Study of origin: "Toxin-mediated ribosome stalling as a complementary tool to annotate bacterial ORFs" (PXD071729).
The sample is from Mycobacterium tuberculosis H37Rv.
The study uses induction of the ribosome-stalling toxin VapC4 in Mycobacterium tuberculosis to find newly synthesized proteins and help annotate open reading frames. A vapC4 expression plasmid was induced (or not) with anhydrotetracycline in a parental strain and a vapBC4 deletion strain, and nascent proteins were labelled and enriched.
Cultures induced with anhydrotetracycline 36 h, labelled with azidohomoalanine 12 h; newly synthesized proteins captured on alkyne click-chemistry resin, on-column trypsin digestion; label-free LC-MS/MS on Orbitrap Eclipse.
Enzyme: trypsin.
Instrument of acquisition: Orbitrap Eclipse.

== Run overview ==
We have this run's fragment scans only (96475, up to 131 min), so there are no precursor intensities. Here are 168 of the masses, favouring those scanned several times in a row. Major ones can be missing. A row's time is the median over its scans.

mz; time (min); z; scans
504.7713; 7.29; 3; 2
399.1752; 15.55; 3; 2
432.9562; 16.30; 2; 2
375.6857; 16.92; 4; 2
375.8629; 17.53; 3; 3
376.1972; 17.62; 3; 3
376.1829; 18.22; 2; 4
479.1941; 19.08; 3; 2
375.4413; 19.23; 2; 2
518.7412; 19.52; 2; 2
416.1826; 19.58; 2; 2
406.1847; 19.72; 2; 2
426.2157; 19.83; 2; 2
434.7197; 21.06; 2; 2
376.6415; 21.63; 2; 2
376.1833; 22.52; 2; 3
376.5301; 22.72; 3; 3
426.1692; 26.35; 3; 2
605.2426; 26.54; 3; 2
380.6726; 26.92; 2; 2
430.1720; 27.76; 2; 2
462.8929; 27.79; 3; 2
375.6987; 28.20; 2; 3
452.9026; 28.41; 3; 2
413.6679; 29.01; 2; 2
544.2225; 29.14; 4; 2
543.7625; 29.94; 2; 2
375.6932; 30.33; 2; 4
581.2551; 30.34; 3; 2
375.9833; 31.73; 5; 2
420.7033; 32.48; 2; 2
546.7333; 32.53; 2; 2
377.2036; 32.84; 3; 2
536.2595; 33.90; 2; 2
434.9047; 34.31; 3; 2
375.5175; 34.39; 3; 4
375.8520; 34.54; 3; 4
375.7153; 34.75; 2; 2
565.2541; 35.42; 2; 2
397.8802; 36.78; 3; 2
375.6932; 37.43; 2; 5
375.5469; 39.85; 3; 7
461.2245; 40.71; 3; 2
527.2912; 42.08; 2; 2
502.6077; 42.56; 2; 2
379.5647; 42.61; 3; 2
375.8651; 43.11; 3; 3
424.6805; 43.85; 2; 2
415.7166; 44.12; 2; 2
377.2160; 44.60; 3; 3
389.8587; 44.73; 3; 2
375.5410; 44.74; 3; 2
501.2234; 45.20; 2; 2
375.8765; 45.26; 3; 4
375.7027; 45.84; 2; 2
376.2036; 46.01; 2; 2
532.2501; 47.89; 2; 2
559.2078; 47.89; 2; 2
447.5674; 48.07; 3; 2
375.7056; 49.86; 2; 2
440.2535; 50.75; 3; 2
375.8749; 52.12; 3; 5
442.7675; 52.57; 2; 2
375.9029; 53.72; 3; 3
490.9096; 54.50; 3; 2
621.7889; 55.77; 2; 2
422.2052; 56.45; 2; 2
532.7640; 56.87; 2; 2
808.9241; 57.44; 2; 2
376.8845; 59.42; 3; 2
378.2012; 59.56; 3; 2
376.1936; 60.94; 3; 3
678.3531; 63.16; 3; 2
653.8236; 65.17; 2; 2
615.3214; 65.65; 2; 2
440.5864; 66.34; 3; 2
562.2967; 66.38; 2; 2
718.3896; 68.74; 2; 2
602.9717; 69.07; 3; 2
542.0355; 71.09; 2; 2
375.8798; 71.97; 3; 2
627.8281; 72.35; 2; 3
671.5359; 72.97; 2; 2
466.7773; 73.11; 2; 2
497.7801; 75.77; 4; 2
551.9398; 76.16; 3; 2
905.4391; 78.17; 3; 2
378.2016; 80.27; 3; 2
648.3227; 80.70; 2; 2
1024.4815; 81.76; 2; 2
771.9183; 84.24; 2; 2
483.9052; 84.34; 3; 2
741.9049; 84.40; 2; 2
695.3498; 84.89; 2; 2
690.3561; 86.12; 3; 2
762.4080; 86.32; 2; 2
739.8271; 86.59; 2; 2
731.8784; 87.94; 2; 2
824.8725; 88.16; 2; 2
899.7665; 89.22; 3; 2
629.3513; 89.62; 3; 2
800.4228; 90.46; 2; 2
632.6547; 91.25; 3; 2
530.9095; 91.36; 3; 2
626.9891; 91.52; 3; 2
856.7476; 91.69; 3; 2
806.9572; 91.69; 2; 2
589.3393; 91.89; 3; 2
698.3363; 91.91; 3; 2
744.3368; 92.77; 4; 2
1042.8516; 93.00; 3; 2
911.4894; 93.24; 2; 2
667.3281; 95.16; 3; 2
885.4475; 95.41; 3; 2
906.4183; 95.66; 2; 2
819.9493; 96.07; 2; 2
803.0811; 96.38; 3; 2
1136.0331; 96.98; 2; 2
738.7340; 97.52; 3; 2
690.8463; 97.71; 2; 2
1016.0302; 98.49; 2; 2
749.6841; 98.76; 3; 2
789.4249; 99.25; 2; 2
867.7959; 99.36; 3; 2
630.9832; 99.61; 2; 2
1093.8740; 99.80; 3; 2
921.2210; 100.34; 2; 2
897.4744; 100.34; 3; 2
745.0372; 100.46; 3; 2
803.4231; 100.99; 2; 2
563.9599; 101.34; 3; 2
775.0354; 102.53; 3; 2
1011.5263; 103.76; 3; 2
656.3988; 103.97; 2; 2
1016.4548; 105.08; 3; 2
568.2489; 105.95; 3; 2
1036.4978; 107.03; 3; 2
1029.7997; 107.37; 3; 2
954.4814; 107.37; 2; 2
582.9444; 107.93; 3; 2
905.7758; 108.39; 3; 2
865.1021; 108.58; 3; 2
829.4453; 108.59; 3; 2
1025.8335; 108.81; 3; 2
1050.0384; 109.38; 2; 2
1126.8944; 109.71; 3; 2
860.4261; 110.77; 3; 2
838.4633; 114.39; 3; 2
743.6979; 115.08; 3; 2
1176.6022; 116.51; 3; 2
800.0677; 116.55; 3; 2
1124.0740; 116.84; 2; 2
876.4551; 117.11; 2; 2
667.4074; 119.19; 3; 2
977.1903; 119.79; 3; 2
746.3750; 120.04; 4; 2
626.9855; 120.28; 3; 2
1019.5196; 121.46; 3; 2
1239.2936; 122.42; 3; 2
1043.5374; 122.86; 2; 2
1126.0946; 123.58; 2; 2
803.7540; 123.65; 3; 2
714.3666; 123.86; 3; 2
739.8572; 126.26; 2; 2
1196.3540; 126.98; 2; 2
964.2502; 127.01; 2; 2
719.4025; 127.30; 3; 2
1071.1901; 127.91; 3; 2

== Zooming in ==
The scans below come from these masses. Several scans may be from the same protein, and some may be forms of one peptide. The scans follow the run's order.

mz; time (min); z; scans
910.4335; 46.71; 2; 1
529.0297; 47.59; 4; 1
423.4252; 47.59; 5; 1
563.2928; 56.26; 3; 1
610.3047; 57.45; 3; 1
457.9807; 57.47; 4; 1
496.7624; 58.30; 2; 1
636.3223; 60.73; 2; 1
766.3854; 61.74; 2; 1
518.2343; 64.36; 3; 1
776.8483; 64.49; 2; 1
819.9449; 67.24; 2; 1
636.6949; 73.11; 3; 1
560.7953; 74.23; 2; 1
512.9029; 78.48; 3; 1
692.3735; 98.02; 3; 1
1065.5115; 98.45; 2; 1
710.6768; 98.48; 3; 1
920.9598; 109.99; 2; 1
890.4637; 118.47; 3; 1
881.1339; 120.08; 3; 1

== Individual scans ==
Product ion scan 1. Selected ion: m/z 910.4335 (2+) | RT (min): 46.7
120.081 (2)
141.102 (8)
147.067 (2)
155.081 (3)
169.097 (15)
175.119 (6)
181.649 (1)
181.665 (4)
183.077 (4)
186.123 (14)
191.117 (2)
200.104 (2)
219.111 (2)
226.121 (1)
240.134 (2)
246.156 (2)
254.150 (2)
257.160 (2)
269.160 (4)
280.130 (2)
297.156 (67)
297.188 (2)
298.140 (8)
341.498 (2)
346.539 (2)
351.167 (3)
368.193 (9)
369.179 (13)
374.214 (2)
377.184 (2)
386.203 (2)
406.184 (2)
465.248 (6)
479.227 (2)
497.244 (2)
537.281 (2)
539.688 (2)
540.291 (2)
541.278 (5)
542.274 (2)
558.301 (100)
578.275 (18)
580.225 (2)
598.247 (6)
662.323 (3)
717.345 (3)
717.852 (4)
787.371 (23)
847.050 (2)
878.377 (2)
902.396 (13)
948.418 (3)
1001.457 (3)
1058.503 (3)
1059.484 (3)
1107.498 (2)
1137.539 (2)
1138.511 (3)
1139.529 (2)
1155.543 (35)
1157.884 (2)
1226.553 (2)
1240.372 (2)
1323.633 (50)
Peak annotations: 141.102 -> internal AP-CO, 155.081 -> internal PG, 169.097 -> internal AP, 175.119 -> y1, 183.077 -> b2-H2O, 200.104 -> internal AQ, 226.121 -> internal QP, 240.134 -> internal APA, 246.156 -> y2, 254.150 -> internal PGV, 280.130 -> b3-H2O, 297.156 -> internal PAQ, 298.140 -> b3, 351.167 -> b4-H2O, 368.193 -> internal APAQ, 369.179 -> b4, 374.214 -> y3, 465.248 -> internal PAQPA, 479.227 -> b5-H2O, 497.244 -> b5, 540.291 -> y5-H2O, 541.278 -> y5-NH3, 558.301 -> y5, 578.275 -> y12^2, 662.323 -> y14^2, 717.345 -> y15-H2O^2, 717.852 -> y15-H2O^2 M+1, 787.371 -> y8, 902.396 -> y9, 1001.457 -> y10, 1058.503 -> y11, 1137.539 -> y12-H2O, 1138.511 -> y12-NH3, 1155.543 -> y12, 1323.633 -> y14
Match: [+42.0106]-SAPAQPAPGVDGGDPSQAR (confidence 99%)
Protein: Threonine--tRNA ligase (thrS, P9WFT5)

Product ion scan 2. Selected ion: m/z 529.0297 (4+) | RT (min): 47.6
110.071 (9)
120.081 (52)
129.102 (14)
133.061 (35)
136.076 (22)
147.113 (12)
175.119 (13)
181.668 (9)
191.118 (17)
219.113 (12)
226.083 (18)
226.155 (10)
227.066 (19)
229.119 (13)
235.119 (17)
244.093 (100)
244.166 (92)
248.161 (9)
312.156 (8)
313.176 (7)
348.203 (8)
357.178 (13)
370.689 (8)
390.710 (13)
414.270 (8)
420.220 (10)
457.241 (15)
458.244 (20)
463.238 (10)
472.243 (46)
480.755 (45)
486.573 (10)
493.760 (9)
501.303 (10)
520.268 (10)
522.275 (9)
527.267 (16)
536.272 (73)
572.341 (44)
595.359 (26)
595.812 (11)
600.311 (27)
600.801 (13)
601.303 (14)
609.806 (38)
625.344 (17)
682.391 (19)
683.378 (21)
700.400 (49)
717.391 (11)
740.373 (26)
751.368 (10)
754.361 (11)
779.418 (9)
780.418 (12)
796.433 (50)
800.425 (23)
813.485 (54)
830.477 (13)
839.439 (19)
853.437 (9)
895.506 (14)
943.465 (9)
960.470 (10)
Peak annotations: 110.071 -> H immonium, 120.081 -> F immonium, 129.102 -> y1-H2O, 136.076 -> Y immonium, 147.113 -> y1, 248.161 -> y2, 348.203 -> internal PHI, 390.710 -> b7^2, 463.238 -> b8-H2O^2, 472.243 -> b8^2, 527.267 -> b9-H2O^2, 536.272 -> b9^2, 595.359 -> y5, 600.801 -> b10-H2O^2, 601.303 -> b10-H2O^2 M+1, 609.806 -> b10^2, 682.391 -> y6, 751.368 -> b13-NH3^2, 780.418 -> b7, 796.433 -> y7, 895.506 -> y8, 943.465 -> b8
Match: RKHTEAGYQFVNSPHITK (confidence 99%)
Protein: Threonine--tRNA ligase (thrS, P9WFT5)
Likely co-fragmented peptide: DQLQASGIPK (2+), giving 244.093 -> b2, 244.166 -> y2, 357.178 -> b3, 414.270 -> y4, 501.303 -> y5, 572.341 -> y6, 700.400 -> y7, 813.485 -> y8

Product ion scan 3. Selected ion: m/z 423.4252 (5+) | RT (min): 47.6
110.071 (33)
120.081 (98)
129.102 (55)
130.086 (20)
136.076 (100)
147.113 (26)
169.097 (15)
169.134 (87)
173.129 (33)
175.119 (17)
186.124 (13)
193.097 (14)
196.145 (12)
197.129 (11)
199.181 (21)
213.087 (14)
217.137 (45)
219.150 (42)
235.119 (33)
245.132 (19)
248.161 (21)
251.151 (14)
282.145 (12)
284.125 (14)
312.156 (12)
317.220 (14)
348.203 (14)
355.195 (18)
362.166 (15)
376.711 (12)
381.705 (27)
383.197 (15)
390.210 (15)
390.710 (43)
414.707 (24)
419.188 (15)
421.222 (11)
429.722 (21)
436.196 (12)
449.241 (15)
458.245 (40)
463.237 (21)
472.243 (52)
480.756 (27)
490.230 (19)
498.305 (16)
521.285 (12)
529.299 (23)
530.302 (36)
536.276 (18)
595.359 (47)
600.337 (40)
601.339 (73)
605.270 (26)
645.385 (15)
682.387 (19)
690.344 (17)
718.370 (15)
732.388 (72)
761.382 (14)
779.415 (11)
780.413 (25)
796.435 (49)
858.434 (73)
Same neutral mass as scan 2, in a different charge state and at about the same time. Shared peaks include that scan's b7^2, b8^2, b9^2, y1, y2, y5, y6 and y7.
Peak annotations: 110.071 -> H immonium, 120.081 -> F immonium, 129.102 -> y1-H2O, 130.086 -> y1-NH3, 136.076 -> Y immonium, 147.113 -> y1, 248.161 -> y2, 348.203 -> internal PHI, 381.705 -> b7-H2O^2, 390.210 -> y7-NH3^2, 390.710 -> b7^2, 436.196 -> internal NSPH, 463.237 -> b8-H2O^2, 472.243 -> b8^2, 498.305 -> y4, 536.276 -> b9^2, 595.359 -> y5, 682.387 -> y6, 780.413 -> b7, 796.435 -> y7
Match: RKHTEAGYQFVNSPHITK (confidence 99%)
Protein: Threonine--tRNA ligase (thrS, P9WFT5)
Likely co-fragmented peptide: LLGKPASIDEAR (3+), giving 175.119 -> y1, 490.230 -> y4, 690.344 -> y6, 761.382 -> y7, 858.434 -> y8

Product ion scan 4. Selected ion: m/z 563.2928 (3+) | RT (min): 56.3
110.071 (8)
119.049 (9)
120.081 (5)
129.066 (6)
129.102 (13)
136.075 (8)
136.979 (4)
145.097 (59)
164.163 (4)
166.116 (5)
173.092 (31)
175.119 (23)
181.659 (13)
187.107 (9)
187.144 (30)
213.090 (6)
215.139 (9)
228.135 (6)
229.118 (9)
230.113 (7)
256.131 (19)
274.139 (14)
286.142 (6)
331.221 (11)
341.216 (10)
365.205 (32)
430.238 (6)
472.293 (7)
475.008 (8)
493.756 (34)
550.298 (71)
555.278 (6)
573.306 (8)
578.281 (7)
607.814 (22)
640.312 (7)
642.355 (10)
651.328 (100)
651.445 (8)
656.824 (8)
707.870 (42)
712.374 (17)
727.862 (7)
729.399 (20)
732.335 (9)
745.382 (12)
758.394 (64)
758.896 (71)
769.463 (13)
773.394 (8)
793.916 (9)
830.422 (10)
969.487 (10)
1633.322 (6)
Peak annotations: 129.066 -> internal GA, 145.097 -> a2, 166.116 -> y2^2, 173.092 -> b2, 175.119 -> y1, 187.144 -> internal TL-CO, 215.139 -> internal TL, 229.118 -> internal DL, 256.131 -> b3-H2O, 274.139 -> b3, 286.142 -> internal DLG, 331.221 -> y2, 365.205 -> y6^2, 493.756 -> y9^2, 550.298 -> y10^2, 607.814 -> y11^2, 651.328 -> y12^2, 707.870 -> y13^2, 712.374 -> y6-NH3, 729.399 -> y6, 758.394 -> y14^2, 758.896 -> y14^2 M+1, 793.916 -> y15^2, 830.422 -> b9, 969.487 -> y9-NH3
Match: TATLSDLGAEPATERR (confidence 99%)
Protein: Putative S-adenosyl-L-methionine-dependent methyltransferase Rv0830 (Rv0830, P9WFI3)

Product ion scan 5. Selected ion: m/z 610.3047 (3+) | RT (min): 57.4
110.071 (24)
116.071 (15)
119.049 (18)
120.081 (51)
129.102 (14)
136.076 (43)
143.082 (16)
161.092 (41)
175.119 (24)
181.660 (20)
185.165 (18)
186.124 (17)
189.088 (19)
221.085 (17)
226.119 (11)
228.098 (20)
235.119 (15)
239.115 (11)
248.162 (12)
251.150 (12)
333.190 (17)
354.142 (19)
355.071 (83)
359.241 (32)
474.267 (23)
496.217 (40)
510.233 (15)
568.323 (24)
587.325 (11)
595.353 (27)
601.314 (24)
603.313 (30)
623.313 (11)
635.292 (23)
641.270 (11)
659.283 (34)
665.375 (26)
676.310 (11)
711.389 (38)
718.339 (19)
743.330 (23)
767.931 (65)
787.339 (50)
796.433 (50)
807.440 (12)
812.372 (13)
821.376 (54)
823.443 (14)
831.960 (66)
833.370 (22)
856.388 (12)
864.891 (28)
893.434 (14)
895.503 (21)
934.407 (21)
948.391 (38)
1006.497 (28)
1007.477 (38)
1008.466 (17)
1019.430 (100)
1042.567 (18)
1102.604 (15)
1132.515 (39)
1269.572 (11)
Compared with scan 3, this peptide measures about 284.20 Da lighter. The peaks in common include scan 3's y2, y5 and y7. Shifted by that mass: scan 3's b7 to 496.217 (b5 here).
Peak annotations: 110.071 -> H immonium, 116.071 -> y2-NH3^2, 120.081 -> F immonium, 129.102 -> y1-H2O, 136.076 -> Y immonium, 239.115 -> b2, 248.162 -> y2, 496.217 -> b5, 595.353 -> y5, 641.270 -> b6-H2O, 659.283 -> b6, 787.339 -> b7, 796.433 -> y7, 895.503 -> y8, 934.407 -> b8, 1042.567 -> y9
Match: HTEAGYQFVNSPHITK (confidence 99%)
Protein: Threonine--tRNA ligase (thrS, P9WFT5)
Likely co-fragmented peptide: TSGVTDHLADDDEDALR (3+), giving 175.119 -> y1, 189.088 -> b2, 359.241 -> y3, 474.267 -> y4, 603.313 -> y5, 718.339 -> y6, 833.370 -> y7, 948.391 -> y8, 1019.430 -> y9, 1132.515 -> y10, 1269.572 -> y11

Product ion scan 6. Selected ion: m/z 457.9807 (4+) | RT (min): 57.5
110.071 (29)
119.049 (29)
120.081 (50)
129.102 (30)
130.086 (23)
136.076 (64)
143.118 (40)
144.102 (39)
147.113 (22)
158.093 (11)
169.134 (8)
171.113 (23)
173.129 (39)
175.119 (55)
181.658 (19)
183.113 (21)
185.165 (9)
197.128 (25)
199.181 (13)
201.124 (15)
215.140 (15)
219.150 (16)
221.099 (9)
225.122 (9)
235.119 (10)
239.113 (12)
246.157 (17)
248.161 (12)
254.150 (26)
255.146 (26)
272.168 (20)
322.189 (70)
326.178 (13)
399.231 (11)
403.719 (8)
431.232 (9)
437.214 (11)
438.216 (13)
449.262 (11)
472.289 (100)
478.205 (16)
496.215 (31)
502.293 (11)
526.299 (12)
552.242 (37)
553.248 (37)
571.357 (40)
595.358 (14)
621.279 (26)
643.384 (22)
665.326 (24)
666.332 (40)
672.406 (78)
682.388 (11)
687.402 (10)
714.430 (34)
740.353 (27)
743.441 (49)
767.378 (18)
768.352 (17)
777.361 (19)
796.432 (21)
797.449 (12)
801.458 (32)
The same neutral mass as scan 5, at another charge and at about the same time. The peaks in common include that scan's b2, b5, y2, y5 and y7.
Peak annotations: 110.071 -> H immonium, 120.081 -> F immonium, 129.102 -> y1-H2O, 130.086 -> y1-NH3, 136.076 -> Y immonium, 147.113 -> y1, 239.113 -> b2, 248.161 -> y2, 478.205 -> b5-H2O, 496.215 -> b5, 595.358 -> y5, 682.388 -> y6, 796.432 -> y7
Match: HTEAGYQFVNSPHITK (confidence 90%)
Protein: Threonine--tRNA ligase (thrS, P9WFT5)

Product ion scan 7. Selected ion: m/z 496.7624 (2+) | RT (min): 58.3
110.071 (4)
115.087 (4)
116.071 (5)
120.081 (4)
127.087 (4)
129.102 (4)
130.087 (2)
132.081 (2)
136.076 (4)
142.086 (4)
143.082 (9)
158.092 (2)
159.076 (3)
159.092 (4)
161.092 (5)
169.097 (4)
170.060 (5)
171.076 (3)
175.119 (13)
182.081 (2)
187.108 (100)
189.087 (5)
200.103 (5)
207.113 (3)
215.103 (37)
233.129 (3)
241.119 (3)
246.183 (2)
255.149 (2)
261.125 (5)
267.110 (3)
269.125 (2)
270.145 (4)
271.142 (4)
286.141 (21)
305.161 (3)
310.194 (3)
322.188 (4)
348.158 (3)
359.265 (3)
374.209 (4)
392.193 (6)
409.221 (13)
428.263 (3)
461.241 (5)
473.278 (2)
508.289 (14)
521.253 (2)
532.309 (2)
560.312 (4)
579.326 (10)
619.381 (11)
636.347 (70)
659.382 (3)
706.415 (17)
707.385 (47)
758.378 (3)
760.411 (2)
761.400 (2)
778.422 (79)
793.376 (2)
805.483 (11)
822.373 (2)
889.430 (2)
Peak annotations: 115.087 -> internal AA-CO, 120.081 -> F immonium, 143.082 -> internal AA, 158.092 -> y1-NH3, 175.119 -> y1, 187.108 -> a2, 200.103 -> internal AAG, 215.103 -> b2, 271.142 -> internal AAGA, 286.141 -> b3, 305.161 -> y2-NH3, 322.188 -> y2, 392.193 -> y3-NH3, 409.221 -> y3, 508.289 -> y4, 579.326 -> y5, 636.347 -> y6, 707.385 -> y7, 760.411 -> y8-H2O, 761.400 -> y8-NH3, 778.422 -> y8
Match: DVAAGAVSFR (confidence 99%)
Protein: Threonine--tRNA ligase (thrS, P9WFT5)
Likely co-fragmented peptide: STVSPYLVK (2+), giving 189.087 -> b2, 246.183 -> y2, 359.265 -> y3, 619.381 -> y5, 706.415 -> y6, 805.483 -> y7

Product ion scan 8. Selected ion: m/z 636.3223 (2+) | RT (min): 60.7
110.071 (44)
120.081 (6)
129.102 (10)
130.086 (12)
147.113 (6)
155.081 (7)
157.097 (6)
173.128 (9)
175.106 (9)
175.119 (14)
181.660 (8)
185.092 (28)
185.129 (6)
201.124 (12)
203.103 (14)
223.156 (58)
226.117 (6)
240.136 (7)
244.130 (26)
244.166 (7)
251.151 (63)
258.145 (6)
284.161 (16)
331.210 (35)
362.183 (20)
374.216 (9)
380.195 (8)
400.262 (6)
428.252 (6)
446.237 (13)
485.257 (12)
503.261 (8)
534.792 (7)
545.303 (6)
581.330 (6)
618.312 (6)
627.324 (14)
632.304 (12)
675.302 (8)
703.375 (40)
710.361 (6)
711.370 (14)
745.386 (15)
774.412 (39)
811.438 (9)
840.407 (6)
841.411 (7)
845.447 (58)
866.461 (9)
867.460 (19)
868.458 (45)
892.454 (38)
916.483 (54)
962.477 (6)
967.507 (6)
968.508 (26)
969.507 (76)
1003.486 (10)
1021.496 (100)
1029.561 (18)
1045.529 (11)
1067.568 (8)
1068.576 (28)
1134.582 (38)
Peak annotations: 110.071 -> H immonium, 120.081 -> F immonium, 175.119 -> y1, 223.156 -> a2, 251.151 -> b2, 362.183 -> b3-H2O, 374.216 -> y3, 380.195 -> b3, 503.261 -> y4, 627.324 -> prec-H2O^2, 632.304 -> y5, 745.386 -> y6, 892.454 -> y7, 1003.486 -> y8-H2O, 1021.496 -> y8, 1134.582 -> y9
Match: HLEFIEEAQR (confidence 99%)
Protein: Threonine--tRNA ligase (thrS, P9WFT5)

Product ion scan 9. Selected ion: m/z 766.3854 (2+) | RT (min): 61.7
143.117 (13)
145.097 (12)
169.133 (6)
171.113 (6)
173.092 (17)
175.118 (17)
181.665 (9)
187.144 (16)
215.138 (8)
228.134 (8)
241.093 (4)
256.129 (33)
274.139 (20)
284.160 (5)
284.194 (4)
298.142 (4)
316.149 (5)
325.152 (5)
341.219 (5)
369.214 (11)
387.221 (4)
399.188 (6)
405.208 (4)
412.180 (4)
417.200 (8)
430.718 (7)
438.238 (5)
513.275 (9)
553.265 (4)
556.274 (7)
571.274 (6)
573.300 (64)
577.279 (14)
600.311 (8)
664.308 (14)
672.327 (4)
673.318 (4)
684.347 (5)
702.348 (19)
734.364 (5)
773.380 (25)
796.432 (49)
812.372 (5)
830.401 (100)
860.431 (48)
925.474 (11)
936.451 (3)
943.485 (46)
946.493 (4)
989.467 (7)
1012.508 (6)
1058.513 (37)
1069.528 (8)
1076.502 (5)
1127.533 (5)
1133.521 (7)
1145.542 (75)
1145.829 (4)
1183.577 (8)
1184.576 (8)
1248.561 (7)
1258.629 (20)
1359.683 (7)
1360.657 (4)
Against scan 4, the neutral mass is about 156.10 Da lighter. Recurring here: scan 4's b2, b3 and y1. Moved by the same mass: scan 4's y6 to 573.300 (y5 here).
Peak annotations: 145.097 -> a2, 173.092 -> b2, 175.118 -> y1, 187.144 -> internal TL-CO, 215.138 -> internal TL, 256.129 -> b3-H2O, 274.139 -> b3, 298.142 -> internal AEP, 316.149 -> internal LSD, 369.214 -> b4-H2O, 387.221 -> b4, 399.188 -> internal EPAT, 405.208 -> y3, 417.200 -> internal TLSD, 556.274 -> y5-NH3, 571.274 -> b6-H2O, 573.300 -> y5, 702.348 -> y6, 773.380 -> y7, 830.401 -> y8, 925.474 -> y9-H2O, 943.485 -> y9, 1058.513 -> y10, 1127.533 -> y11-H2O, 1145.542 -> y11, 1258.629 -> y12, 1359.683 -> y13
Match: TATLSDLGAEPATER (confidence 99%)
Protein: Putative S-adenosyl-L-methionine-dependent methyltransferase Rv0830 (Rv0830, P9WFI3)
Likely co-fragmented peptide: GILNGSEPVSPASM[+15.9949]R (2+), giving 171.113 -> b2, 577.279 -> y5, 664.308 -> y6, 860.431 -> y8, 989.467 -> y9, 1076.502 -> y10, 1133.521 -> y11, 1360.657 -> y13

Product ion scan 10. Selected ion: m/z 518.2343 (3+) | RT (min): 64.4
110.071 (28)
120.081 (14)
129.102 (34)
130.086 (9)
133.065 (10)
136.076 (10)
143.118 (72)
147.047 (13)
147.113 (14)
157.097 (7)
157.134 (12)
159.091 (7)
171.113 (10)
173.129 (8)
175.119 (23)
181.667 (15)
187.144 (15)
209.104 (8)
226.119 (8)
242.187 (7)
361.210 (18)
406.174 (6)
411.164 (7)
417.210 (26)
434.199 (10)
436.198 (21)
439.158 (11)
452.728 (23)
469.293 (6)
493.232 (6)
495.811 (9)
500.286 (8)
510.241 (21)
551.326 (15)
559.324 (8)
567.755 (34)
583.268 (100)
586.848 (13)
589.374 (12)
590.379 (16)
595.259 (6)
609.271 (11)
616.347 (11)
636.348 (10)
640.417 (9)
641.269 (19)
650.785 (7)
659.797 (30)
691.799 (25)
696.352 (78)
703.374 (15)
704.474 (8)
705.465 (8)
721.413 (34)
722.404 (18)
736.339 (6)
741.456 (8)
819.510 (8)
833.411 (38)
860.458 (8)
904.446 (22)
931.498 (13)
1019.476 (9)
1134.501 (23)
Peak annotations: 110.071 -> H immonium, 120.081 -> F immonium, 143.118 -> a2, 171.113 -> b2, 175.119 -> y1, 209.104 -> internal AH, 417.210 -> y6^2, 436.198 -> y3, 439.158 -> internal DDAH, 452.728 -> y7^2, 510.241 -> y8^2, 567.755 -> y9^2, 583.268 -> y4, 609.271 -> y10-CH4SO^2, 641.269 -> y10^2, 659.797 -> y11-CH4SO^2, 691.799 -> y11^2, 696.352 -> y5, 833.411 -> y6, 904.446 -> y7, 1019.476 -> y8, 1134.501 -> y9
Match: GLTM[+15.9949]DDAHIFC[+57.0215]TR (confidence 99%)
Protein: Threonine--tRNA ligase (thrS, P9WFT5)

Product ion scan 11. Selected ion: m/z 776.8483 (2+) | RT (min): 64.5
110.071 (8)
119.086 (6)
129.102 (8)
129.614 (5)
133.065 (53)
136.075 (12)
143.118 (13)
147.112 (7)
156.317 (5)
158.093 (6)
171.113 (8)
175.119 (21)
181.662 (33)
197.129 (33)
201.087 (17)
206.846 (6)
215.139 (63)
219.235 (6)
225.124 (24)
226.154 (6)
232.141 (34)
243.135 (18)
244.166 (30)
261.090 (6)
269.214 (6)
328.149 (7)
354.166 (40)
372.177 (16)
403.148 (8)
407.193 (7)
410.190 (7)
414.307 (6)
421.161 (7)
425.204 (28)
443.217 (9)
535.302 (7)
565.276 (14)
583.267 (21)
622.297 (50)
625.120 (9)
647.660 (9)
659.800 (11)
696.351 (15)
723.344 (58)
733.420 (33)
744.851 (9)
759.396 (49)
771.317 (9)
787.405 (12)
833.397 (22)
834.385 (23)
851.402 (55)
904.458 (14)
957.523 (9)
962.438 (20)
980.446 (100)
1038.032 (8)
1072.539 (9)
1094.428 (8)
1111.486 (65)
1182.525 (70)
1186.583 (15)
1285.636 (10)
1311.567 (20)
Same neutral mass as scan 10, at another charge and at about the same time. Recurring here: scan 10's b2, y1, y4 and y5.
Peak annotations: 110.071 -> H immonium, 143.118 -> a2, 158.093 -> y1-NH3, 171.113 -> b2, 175.119 -> y1, 244.166 -> a3, 583.267 -> y4, 696.351 -> y5, 744.851 -> prec-CH4SO^2
Match: GLTM[+15.9949]DDAHIFC[+57.0215]TR (confidence 90%)
Protein: Threonine--tRNA ligase (thrS, P9WFT5)
Likely co-fragmented peptide: ELEAMEQTGGFEGR (2+), giving 232.141 -> y2, 243.135 -> b2, 372.177 -> b3, 443.217 -> b4, 565.276 -> y5, 622.297 -> y6, 723.344 -> y7, 851.402 -> y8, 980.446 -> y9, 1111.486 -> y10, 1182.525 -> y11, 1311.567 -> y12

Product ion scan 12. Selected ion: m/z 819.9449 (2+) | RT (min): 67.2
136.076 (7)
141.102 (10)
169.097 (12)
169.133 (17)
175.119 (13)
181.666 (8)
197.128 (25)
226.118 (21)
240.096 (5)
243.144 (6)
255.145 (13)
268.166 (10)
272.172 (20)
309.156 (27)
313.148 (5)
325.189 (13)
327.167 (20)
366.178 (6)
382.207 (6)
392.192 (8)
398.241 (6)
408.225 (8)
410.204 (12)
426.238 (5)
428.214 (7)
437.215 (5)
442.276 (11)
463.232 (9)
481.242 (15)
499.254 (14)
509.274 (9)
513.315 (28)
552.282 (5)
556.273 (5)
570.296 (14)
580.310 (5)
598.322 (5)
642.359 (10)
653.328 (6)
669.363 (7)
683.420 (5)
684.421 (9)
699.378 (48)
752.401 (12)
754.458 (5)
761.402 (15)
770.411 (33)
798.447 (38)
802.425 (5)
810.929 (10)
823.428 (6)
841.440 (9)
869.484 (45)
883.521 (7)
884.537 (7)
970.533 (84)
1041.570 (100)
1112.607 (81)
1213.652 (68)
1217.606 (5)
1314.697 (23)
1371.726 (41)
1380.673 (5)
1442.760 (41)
Peak annotations: 141.102 -> internal PA-CO, 169.097 -> internal PA, 169.133 -> a2, 175.119 -> y1, 197.128 -> b2, 226.118 -> internal PAG, 255.145 -> y2-NH3, 268.166 -> b3, 272.172 -> y2, 325.189 -> b4, 327.167 -> internal PAGT, 398.241 -> a5, 408.225 -> b5-H2O, 426.238 -> b5, 428.214 -> internal PAGTT, 442.276 -> y4, 499.254 -> internal PAGTTA, 509.274 -> b6-H2O, 513.315 -> y5, 580.310 -> b7-H2O, 598.322 -> b7, 642.359 -> y6, 669.363 -> b8, 699.378 -> y7, 752.401 -> b9-H2O, 761.402 -> y17-H2O^2, 770.411 -> b9, 798.447 -> y8, 810.929 -> prec-H2O^2, 823.428 -> b10-H2O, 841.440 -> b10, 869.484 -> y9, 970.533 -> y10, 1041.570 -> y11, 1112.607 -> y12, 1213.652 -> y13, 1314.697 -> y14, 1371.726 -> y15, 1442.760 -> y16
Match: VPAGTTAATAVGEAGLPR (confidence 99%)
Protein: Threonine--tRNA ligase (thrS, P9WFT5)

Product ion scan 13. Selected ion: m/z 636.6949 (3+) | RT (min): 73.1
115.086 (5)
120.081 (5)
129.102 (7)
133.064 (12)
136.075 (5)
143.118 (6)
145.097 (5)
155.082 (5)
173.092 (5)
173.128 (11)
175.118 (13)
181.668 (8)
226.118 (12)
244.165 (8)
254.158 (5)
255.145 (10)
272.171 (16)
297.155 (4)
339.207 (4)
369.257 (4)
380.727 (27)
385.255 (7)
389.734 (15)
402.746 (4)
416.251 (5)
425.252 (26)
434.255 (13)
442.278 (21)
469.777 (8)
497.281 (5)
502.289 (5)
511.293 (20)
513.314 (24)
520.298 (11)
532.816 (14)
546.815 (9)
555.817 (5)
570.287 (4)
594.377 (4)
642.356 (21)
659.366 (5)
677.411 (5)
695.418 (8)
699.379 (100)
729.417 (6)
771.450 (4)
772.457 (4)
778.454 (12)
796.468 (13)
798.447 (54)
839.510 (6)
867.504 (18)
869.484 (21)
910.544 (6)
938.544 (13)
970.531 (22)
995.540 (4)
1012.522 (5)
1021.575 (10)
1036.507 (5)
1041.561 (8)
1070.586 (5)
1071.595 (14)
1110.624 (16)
Against scan 12, this peptide measures about 269.19 Da heavier. The peaks in common include scan 12's y4, y5, y6, y7, y8, y9, y10 and y11. Moved by the same mass: that scan's b4 to 594.377 (b6 here), b5 to 695.418 (b7 here), b7 to 867.504 (b9 here), b8 to 938.544 (b10 here), b10 to 1110.624 (b12 here).
Peak annotations: 145.097 -> internal TA-CO, 155.082 -> internal TA-H2O, 173.092 -> internal TA, 175.118 -> y1, 226.118 -> internal PAG, 254.158 -> y2-H2O, 255.145 -> y2-NH3, 272.171 -> y2, 339.207 -> b7-H2O^2, 369.257 -> b3, 385.255 -> y3, 389.734 -> b8-H2O^2, 425.252 -> y4-NH3, 434.255 -> b9^2, 442.278 -> y4, 469.777 -> b10^2, 511.293 -> b11-H2O^2, 513.314 -> y5, 520.298 -> b11^2, 546.815 -> b12-H2O^2, 555.817 -> b12^2, 594.377 -> b6, 642.356 -> y6, 677.411 -> b7-H2O, 695.418 -> b7, 699.379 -> y7, 778.454 -> b8-H2O, 796.468 -> b8, 798.447 -> y8, 839.510 -> a9, 867.504 -> b9, 869.484 -> y9, 910.544 -> a10, 938.544 -> b10, 970.531 -> y10, 1021.575 -> b11-H2O, 1041.561 -> y11, 1110.624 -> b12
Match: IRVPAGTTAATAVGEAGLPR (confidence 99%)
Protein: Threonine--tRNA ligase (thrS, P9WFT5)

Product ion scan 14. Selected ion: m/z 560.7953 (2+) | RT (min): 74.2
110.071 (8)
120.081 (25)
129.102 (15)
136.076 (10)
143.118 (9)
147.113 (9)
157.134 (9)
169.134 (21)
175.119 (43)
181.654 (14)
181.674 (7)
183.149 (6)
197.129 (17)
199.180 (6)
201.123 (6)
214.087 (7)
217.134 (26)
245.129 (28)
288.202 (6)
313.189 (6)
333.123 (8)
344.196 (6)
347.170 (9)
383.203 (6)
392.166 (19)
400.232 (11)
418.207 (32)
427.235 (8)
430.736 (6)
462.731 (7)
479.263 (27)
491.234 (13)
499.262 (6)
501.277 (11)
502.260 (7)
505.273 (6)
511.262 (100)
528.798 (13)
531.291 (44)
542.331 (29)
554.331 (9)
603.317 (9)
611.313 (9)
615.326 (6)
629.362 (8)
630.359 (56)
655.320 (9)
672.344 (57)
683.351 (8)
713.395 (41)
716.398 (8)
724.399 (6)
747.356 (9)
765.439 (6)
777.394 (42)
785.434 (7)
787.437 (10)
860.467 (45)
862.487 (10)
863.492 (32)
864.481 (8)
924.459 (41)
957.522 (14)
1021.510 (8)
Peak annotations: 120.081 -> F immonium, 169.134 -> a2, 175.119 -> y1, 197.129 -> b2, 217.134 -> internal PF-CO, 245.129 -> internal PF, 344.196 -> b3, 347.170 -> y3, 392.166 -> internal PFM[+15.9949], 418.207 -> y4, 427.235 -> b4-CH4SO, 430.736 -> y8-CH4SO^2, 462.731 -> y8^2, 479.263 -> y9-CH4SO^2, 491.234 -> b4, 502.260 -> y9-H2O^2, 511.262 -> y9^2, 528.798 -> prec-CH4SO^2, 531.291 -> y5, 630.359 -> y6, 713.395 -> y7-CH4SO, 777.394 -> y7, 860.467 -> y8-CH4SO, 924.459 -> y8, 957.522 -> y9-CH4SO, 1021.510 -> y9
Match: VPFM[+15.9949]VLAGDR (confidence 99%)
Protein: Threonine--tRNA ligase (thrS, P9WFT5)

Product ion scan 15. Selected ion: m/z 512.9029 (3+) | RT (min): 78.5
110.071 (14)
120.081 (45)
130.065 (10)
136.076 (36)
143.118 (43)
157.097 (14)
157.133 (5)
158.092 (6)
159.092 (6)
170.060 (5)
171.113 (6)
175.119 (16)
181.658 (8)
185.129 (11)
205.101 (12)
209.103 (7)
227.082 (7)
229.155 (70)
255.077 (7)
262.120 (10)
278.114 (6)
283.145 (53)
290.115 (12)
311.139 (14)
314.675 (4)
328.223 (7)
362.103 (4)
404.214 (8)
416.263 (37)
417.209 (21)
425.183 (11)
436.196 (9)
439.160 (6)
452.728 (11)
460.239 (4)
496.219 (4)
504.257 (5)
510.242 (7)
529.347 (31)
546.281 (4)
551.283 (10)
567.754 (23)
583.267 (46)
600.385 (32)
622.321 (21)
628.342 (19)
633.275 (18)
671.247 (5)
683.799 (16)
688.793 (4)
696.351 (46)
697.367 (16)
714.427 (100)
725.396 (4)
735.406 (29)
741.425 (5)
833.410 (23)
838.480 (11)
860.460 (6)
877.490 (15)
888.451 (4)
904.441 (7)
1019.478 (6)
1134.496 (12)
Against scan 10, this peptide measures about 15.99 Da lighter. Recurring here: that scan's y6, y6^2, y7, y7^2, y8, y8^2, y9 and y9^2. Shifted by that mass, divided by the ion's charge: that scan's y10^2 to 633.275, y11^2 to 683.799.
Peak annotations: 110.071 -> H immonium, 120.081 -> F immonium, 143.118 -> a2, 158.092 -> y1-NH3, 171.113 -> b2, 175.119 -> y1, 362.103 -> internal MDD, 417.209 -> y6^2, 436.196 -> y3, 439.160 -> internal DDAH, 452.728 -> y7^2, 510.242 -> y8^2, 567.754 -> y9^2, 583.267 -> y4, 633.275 -> y10^2, 683.799 -> y11^2, 696.351 -> y5, 833.410 -> y6, 904.441 -> y7, 1019.478 -> y8, 1134.496 -> y9
Match: GLTMDDAHIFC[+57.0215]TR (confidence 99%)
Protein: Threonine--tRNA ligase (thrS, P9WFT5)
Likely co-fragmented peptide: FYNALGAIR (2+), giving 311.139 -> b2, 416.263 -> y4, 425.183 -> b3, 496.219 -> b4, 529.347 -> y5, 600.385 -> y6, 714.427 -> y7, 877.490 -> y8

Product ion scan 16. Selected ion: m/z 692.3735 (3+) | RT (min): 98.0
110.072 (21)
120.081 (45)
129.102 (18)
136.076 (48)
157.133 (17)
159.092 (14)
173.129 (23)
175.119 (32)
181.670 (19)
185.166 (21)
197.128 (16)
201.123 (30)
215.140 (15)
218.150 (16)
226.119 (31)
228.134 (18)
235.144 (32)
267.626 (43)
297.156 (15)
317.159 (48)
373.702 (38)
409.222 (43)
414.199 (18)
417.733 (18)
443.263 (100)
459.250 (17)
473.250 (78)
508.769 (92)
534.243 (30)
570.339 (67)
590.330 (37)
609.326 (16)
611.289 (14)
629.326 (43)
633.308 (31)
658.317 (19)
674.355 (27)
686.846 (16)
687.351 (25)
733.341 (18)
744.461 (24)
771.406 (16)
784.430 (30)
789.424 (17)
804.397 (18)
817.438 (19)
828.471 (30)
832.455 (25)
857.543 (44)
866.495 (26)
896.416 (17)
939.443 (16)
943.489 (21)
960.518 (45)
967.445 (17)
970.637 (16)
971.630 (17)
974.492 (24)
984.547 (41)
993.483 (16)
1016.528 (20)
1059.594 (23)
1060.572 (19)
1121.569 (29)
Peak annotations: 110.072 -> H immonium, 120.081 -> F immonium, 129.102 -> y1-H2O, 201.123 -> y2-NH3, 218.150 -> y2, 226.119 -> internal PQ, 228.134 -> internal VQ, 267.626 -> b5^2, 297.156 -> internal PQA, 317.159 -> b6^2, 373.702 -> b7^2, 409.222 -> b8^2, 443.263 -> y4, 473.250 -> b9^2, 508.769 -> b10^2, 534.243 -> b5, 590.330 -> y5, 633.308 -> b6, 686.846 -> b13^2, 687.351 -> b13^2 M+1, 817.438 -> b8, 832.455 -> y7, 866.495 -> y16-H2O^2, 943.489 -> y8-NH3, 960.518 -> y8, 1016.528 -> b10, 1059.594 -> y9
Match: HSTAHVLAQAVQELFPQAK (confidence 99%)
Protein: Threonine--tRNA ligase (thrS, P9WFT5)

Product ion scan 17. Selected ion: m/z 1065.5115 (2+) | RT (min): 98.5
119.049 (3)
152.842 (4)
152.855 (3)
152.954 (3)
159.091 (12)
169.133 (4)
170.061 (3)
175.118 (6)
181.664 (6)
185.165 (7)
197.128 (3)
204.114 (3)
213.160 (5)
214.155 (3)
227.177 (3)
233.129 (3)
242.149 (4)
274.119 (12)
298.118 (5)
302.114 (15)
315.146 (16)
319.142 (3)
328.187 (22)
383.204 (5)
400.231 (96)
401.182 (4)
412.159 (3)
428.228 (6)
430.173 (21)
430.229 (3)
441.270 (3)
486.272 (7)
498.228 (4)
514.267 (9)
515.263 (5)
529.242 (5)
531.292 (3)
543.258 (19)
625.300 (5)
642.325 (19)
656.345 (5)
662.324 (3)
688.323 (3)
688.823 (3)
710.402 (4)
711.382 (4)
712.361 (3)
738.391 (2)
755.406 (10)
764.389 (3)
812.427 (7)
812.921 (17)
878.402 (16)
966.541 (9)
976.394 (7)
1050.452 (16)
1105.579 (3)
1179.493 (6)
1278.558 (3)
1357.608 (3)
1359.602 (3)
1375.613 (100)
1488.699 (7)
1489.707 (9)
Peak annotations: 159.091 -> W immonium, 169.133 -> internal PV-CO, 175.118 -> y1, 185.165 -> a2, 197.128 -> internal PV, 213.160 -> b2, 214.155 -> internal QI-CO, 242.149 -> internal QI, 274.119 -> internal DW-CO, 302.114 -> internal DW, 315.146 -> internal WQ, 328.187 -> b3, 383.204 -> y3-NH3, 400.231 -> y3, 401.182 -> internal VDW, 428.228 -> internal WQI, 430.173 -> internal DWQ, 486.272 -> a4, 498.228 -> y4-NH3, 514.267 -> b4, 515.263 -> y4, 529.242 -> internal VDWQ, 543.258 -> internal DWQI, 625.300 -> b5-NH3, 642.325 -> b5, 662.324 -> y5, 755.406 -> b6, 878.402 -> y7, 976.394 -> y8-NH3, 1050.452 -> y9, 1179.493 -> y10, 1278.558 -> y11, 1357.608 -> y12-H2O, 1375.613 -> y12, 1488.699 -> y13, 1489.707 -> y13 M+1
Match: LVDWQIPVEGDSEFDPQR (confidence 99%)
Protein: Putative S-adenosyl-L-methionine-dependent methyltransferase Rv0830 (Rv0830, P9WFI3)

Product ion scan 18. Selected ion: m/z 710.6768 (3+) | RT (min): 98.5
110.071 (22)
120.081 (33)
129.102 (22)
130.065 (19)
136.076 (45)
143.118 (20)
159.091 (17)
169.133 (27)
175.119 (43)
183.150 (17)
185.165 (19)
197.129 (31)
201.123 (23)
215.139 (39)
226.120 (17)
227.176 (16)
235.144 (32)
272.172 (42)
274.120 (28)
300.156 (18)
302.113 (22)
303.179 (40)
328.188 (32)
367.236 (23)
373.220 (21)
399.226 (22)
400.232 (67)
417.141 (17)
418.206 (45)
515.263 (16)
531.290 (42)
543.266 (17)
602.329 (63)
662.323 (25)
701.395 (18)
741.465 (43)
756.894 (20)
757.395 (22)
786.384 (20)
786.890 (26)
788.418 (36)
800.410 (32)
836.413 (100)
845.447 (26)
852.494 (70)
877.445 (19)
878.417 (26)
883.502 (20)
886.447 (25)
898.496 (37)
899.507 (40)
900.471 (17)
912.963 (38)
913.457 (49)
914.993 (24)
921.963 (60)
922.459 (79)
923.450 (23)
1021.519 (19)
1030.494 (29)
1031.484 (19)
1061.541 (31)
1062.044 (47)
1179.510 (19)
The same neutral mass as scan 17, in a different charge state and at about the same time. Recurring here: scan 17's b3, y1, y3, y4, y5, y7 and y10.
Peak annotations: 120.081 -> F immonium, 159.091 -> W immonium, 175.119 -> y1, 185.165 -> a2, 303.179 -> y2, 328.188 -> b3, 400.232 -> y3, 515.263 -> y4, 662.323 -> y5, 878.417 -> y7, 1179.510 -> y10
Match: LVDWQIPVEGDSEFDPQR (confidence 90%)
Protein: Putative S-adenosyl-L-methionine-dependent methyltransferase Rv0830 (Rv0830, P9WFI3)

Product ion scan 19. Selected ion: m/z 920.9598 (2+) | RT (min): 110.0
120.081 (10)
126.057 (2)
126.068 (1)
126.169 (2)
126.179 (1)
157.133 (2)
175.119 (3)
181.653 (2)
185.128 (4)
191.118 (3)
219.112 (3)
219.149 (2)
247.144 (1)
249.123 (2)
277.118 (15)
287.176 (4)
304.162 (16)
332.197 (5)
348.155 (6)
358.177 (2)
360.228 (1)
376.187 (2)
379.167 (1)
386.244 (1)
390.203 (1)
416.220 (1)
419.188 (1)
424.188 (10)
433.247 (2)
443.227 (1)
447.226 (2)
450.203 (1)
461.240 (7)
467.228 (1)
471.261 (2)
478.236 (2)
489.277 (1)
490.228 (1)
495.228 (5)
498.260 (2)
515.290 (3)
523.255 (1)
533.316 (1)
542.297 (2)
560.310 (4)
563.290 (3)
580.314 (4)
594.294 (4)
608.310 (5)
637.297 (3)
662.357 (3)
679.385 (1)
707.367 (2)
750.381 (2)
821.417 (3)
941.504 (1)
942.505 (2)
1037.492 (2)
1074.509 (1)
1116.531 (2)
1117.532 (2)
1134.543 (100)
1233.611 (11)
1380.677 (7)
Peak annotations: 120.081 -> F immonium, 157.133 -> a2, 175.119 -> y1, 185.128 -> b2, 191.118 -> internal AF-CO, 219.112 -> internal AF, 219.149 -> internal FV-CO, 247.144 -> internal FV, 249.123 -> internal FE-CO, 277.118 -> internal FE, 304.162 -> y2, 332.197 -> b3, 348.155 -> internal AFE, 358.177 -> internal EFV-H2O, 376.187 -> internal EFV, 419.188 -> y3, 424.188 -> internal FEF, 433.247 -> a4, 443.227 -> b4-H2O, 447.226 -> internal IFAD, 461.240 -> b4, 490.228 -> y4, 495.228 -> internal AFEF, 498.260 -> internal PDTAI, 523.255 -> internal FEFV, 580.314 -> a5, 608.310 -> b5, 637.297 -> y5, 750.381 -> y6, 821.417 -> y7, 1037.492 -> y9, 1116.531 -> y10-H2O, 1117.532 -> y10-H2O M+1, 1134.543 -> y10, 1233.611 -> y11, 1380.677 -> y12
Match: LAFEFVPDTAIFADER (confidence 99%)
Protein: Putative S-adenosyl-L-methionine-dependent methyltransferase Rv0830 (Rv0830, P9WFI3)

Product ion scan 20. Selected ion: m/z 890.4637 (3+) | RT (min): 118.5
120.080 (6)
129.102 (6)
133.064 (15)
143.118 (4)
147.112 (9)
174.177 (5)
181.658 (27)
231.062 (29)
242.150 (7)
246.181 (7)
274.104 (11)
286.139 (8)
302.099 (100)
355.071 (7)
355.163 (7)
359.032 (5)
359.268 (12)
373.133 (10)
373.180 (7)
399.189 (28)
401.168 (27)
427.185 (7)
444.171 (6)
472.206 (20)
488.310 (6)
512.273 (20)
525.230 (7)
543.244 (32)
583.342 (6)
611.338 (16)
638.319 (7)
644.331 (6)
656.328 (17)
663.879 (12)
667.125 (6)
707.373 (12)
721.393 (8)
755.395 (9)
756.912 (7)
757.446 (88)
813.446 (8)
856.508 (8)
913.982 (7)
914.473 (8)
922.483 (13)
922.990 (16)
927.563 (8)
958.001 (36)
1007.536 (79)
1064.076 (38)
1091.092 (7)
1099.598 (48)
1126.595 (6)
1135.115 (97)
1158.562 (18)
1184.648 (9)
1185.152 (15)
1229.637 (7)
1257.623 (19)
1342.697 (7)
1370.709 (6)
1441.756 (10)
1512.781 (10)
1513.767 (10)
Peak annotations: 129.102 -> y1-H2O, 147.112 -> y1, 231.062 -> b2, 242.150 -> internal AVA, 246.181 -> y2, 274.104 -> a3, 286.139 -> internal DAV, 302.099 -> b3, 359.268 -> y3, 399.189 -> internal PTAE, 401.168 -> b4, 472.206 -> b5, 488.310 -> y4, 512.273 -> internal PTAEL, 525.230 -> b6-H2O, 543.244 -> b6, 611.338 -> internal PTAELV, 638.319 -> b7-H2O, 656.328 -> b7, 663.879 -> y12^2, 721.393 -> y13^2, 755.395 -> b8, 756.912 -> y14^2, 757.446 -> y7, 813.446 -> y15^2, 856.508 -> y8, 913.982 -> y16-NH3^2, 922.483 -> y16^2, 922.990 -> y16^2 M+1, 927.563 -> y9, 958.001 -> y17^2, 1007.536 -> y18^2, 1064.076 -> y19^2, 1091.092 -> y20-NH3^2, 1099.598 -> y20^2, 1126.595 -> y21-NH3^2, 1135.115 -> y21^2, 1184.648 -> y22^2, 1185.152 -> y22^2 M+1, 1441.756 -> y13
Match: DDAVAAIVAW[+31.9898]IADRENAVPTAELVK (confidence 90%)
Protein: Threonine--tRNA ligase (thrS, P9WFT5)

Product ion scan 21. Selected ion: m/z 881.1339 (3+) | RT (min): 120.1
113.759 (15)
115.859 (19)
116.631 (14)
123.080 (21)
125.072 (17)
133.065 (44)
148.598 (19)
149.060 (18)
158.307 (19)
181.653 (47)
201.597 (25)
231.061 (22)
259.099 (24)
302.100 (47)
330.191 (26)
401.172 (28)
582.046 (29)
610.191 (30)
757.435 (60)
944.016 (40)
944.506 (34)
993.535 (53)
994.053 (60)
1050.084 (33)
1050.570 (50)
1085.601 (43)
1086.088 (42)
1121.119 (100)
Peak annotations: 231.061 -> b2, 302.100 -> b3, 401.172 -> b4, 757.435 -> y7, 944.016 -> y17^2, 993.535 -> y18^2, 1050.084 -> y19^2, 1085.601 -> y20^2, 1121.119 -> y21^2
Match: DDAVAAIVAW[+3.9949]IADRENAVPTAELVK (confidence 30%); or another sequence or form (confidence 70%)
Protein: Threonine--tRNA ligase (thrS, P9WFT5), if the peptide is right

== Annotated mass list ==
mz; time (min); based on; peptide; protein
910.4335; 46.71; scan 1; [+42.0106]-SAPAQPAPGVDGGDPSQAR; thrS
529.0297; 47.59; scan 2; RKHTEAGYQFVNSPHITK; thrS
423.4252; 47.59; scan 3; RKHTEAGYQFVNSPHITK; thrS
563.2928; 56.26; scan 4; TATLSDLGAEPATERR; Rv0830
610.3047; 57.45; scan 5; HTEAGYQFVNSPHITK; thrS
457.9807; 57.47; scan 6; HTEAGYQFVNSPHITK; thrS
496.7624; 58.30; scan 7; DVAAGAVSFR; thrS
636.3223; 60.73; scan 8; HLEFIEEAQR; thrS
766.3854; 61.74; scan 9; TATLSDLGAEPATER; Rv0830
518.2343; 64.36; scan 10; GLTM[+15.9949]DDAHIFC[+57.0215]TR; thrS
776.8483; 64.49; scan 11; GLTM[+15.9949]DDAHIFC[+57.0215]TR; thrS
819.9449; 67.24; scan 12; VPAGTTAATAVGEAGLPR; thrS
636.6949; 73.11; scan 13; IRVPAGTTAATAVGEAGLPR; thrS
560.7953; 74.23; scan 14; VPFM[+15.9949]VLAGDR; thrS
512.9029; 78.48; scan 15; GLTMDDAHIFC[+57.0215]TR; thrS
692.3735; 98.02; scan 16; HSTAHVLAQAVQELFPQAK; thrS
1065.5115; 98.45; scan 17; LVDWQIPVEGDSEFDPQR; Rv0830
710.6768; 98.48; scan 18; LVDWQIPVEGDSEFDPQR; Rv0830
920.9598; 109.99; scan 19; LAFEFVPDTAIFADER; Rv0830
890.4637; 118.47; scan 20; DDAVAAIVAW[+31.9898]IADRENAVPTAELVK; thrS
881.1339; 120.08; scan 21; DDAVAAIVAW[+3.9949]IADRENAVPTAELVK (only a guess); thrS, if the peptide is right

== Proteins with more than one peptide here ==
- Scans 1, 2, 3, 5, 6, 7, 8, 10, 11, 12, 13, 14, 15, 16 and 20: 11 peptides of Threonine--tRNA ligase (thrS, P9WFT5). These scans cover residues 2-40, 86-104, 258-267, 310-327, 418-430, 631-650 and 663-687 of its 692 residues. Scan 21 may belong here too.
- Scans 4, 9, 17, 18 and 19: 4 peptides of Putative S-adenosyl-L-methionine-dependent methyltransferase Rv0830 (Rv0830, P9WFI3). These scans cover residues 57-74, 136-151 and 209-224 of its 301 residues.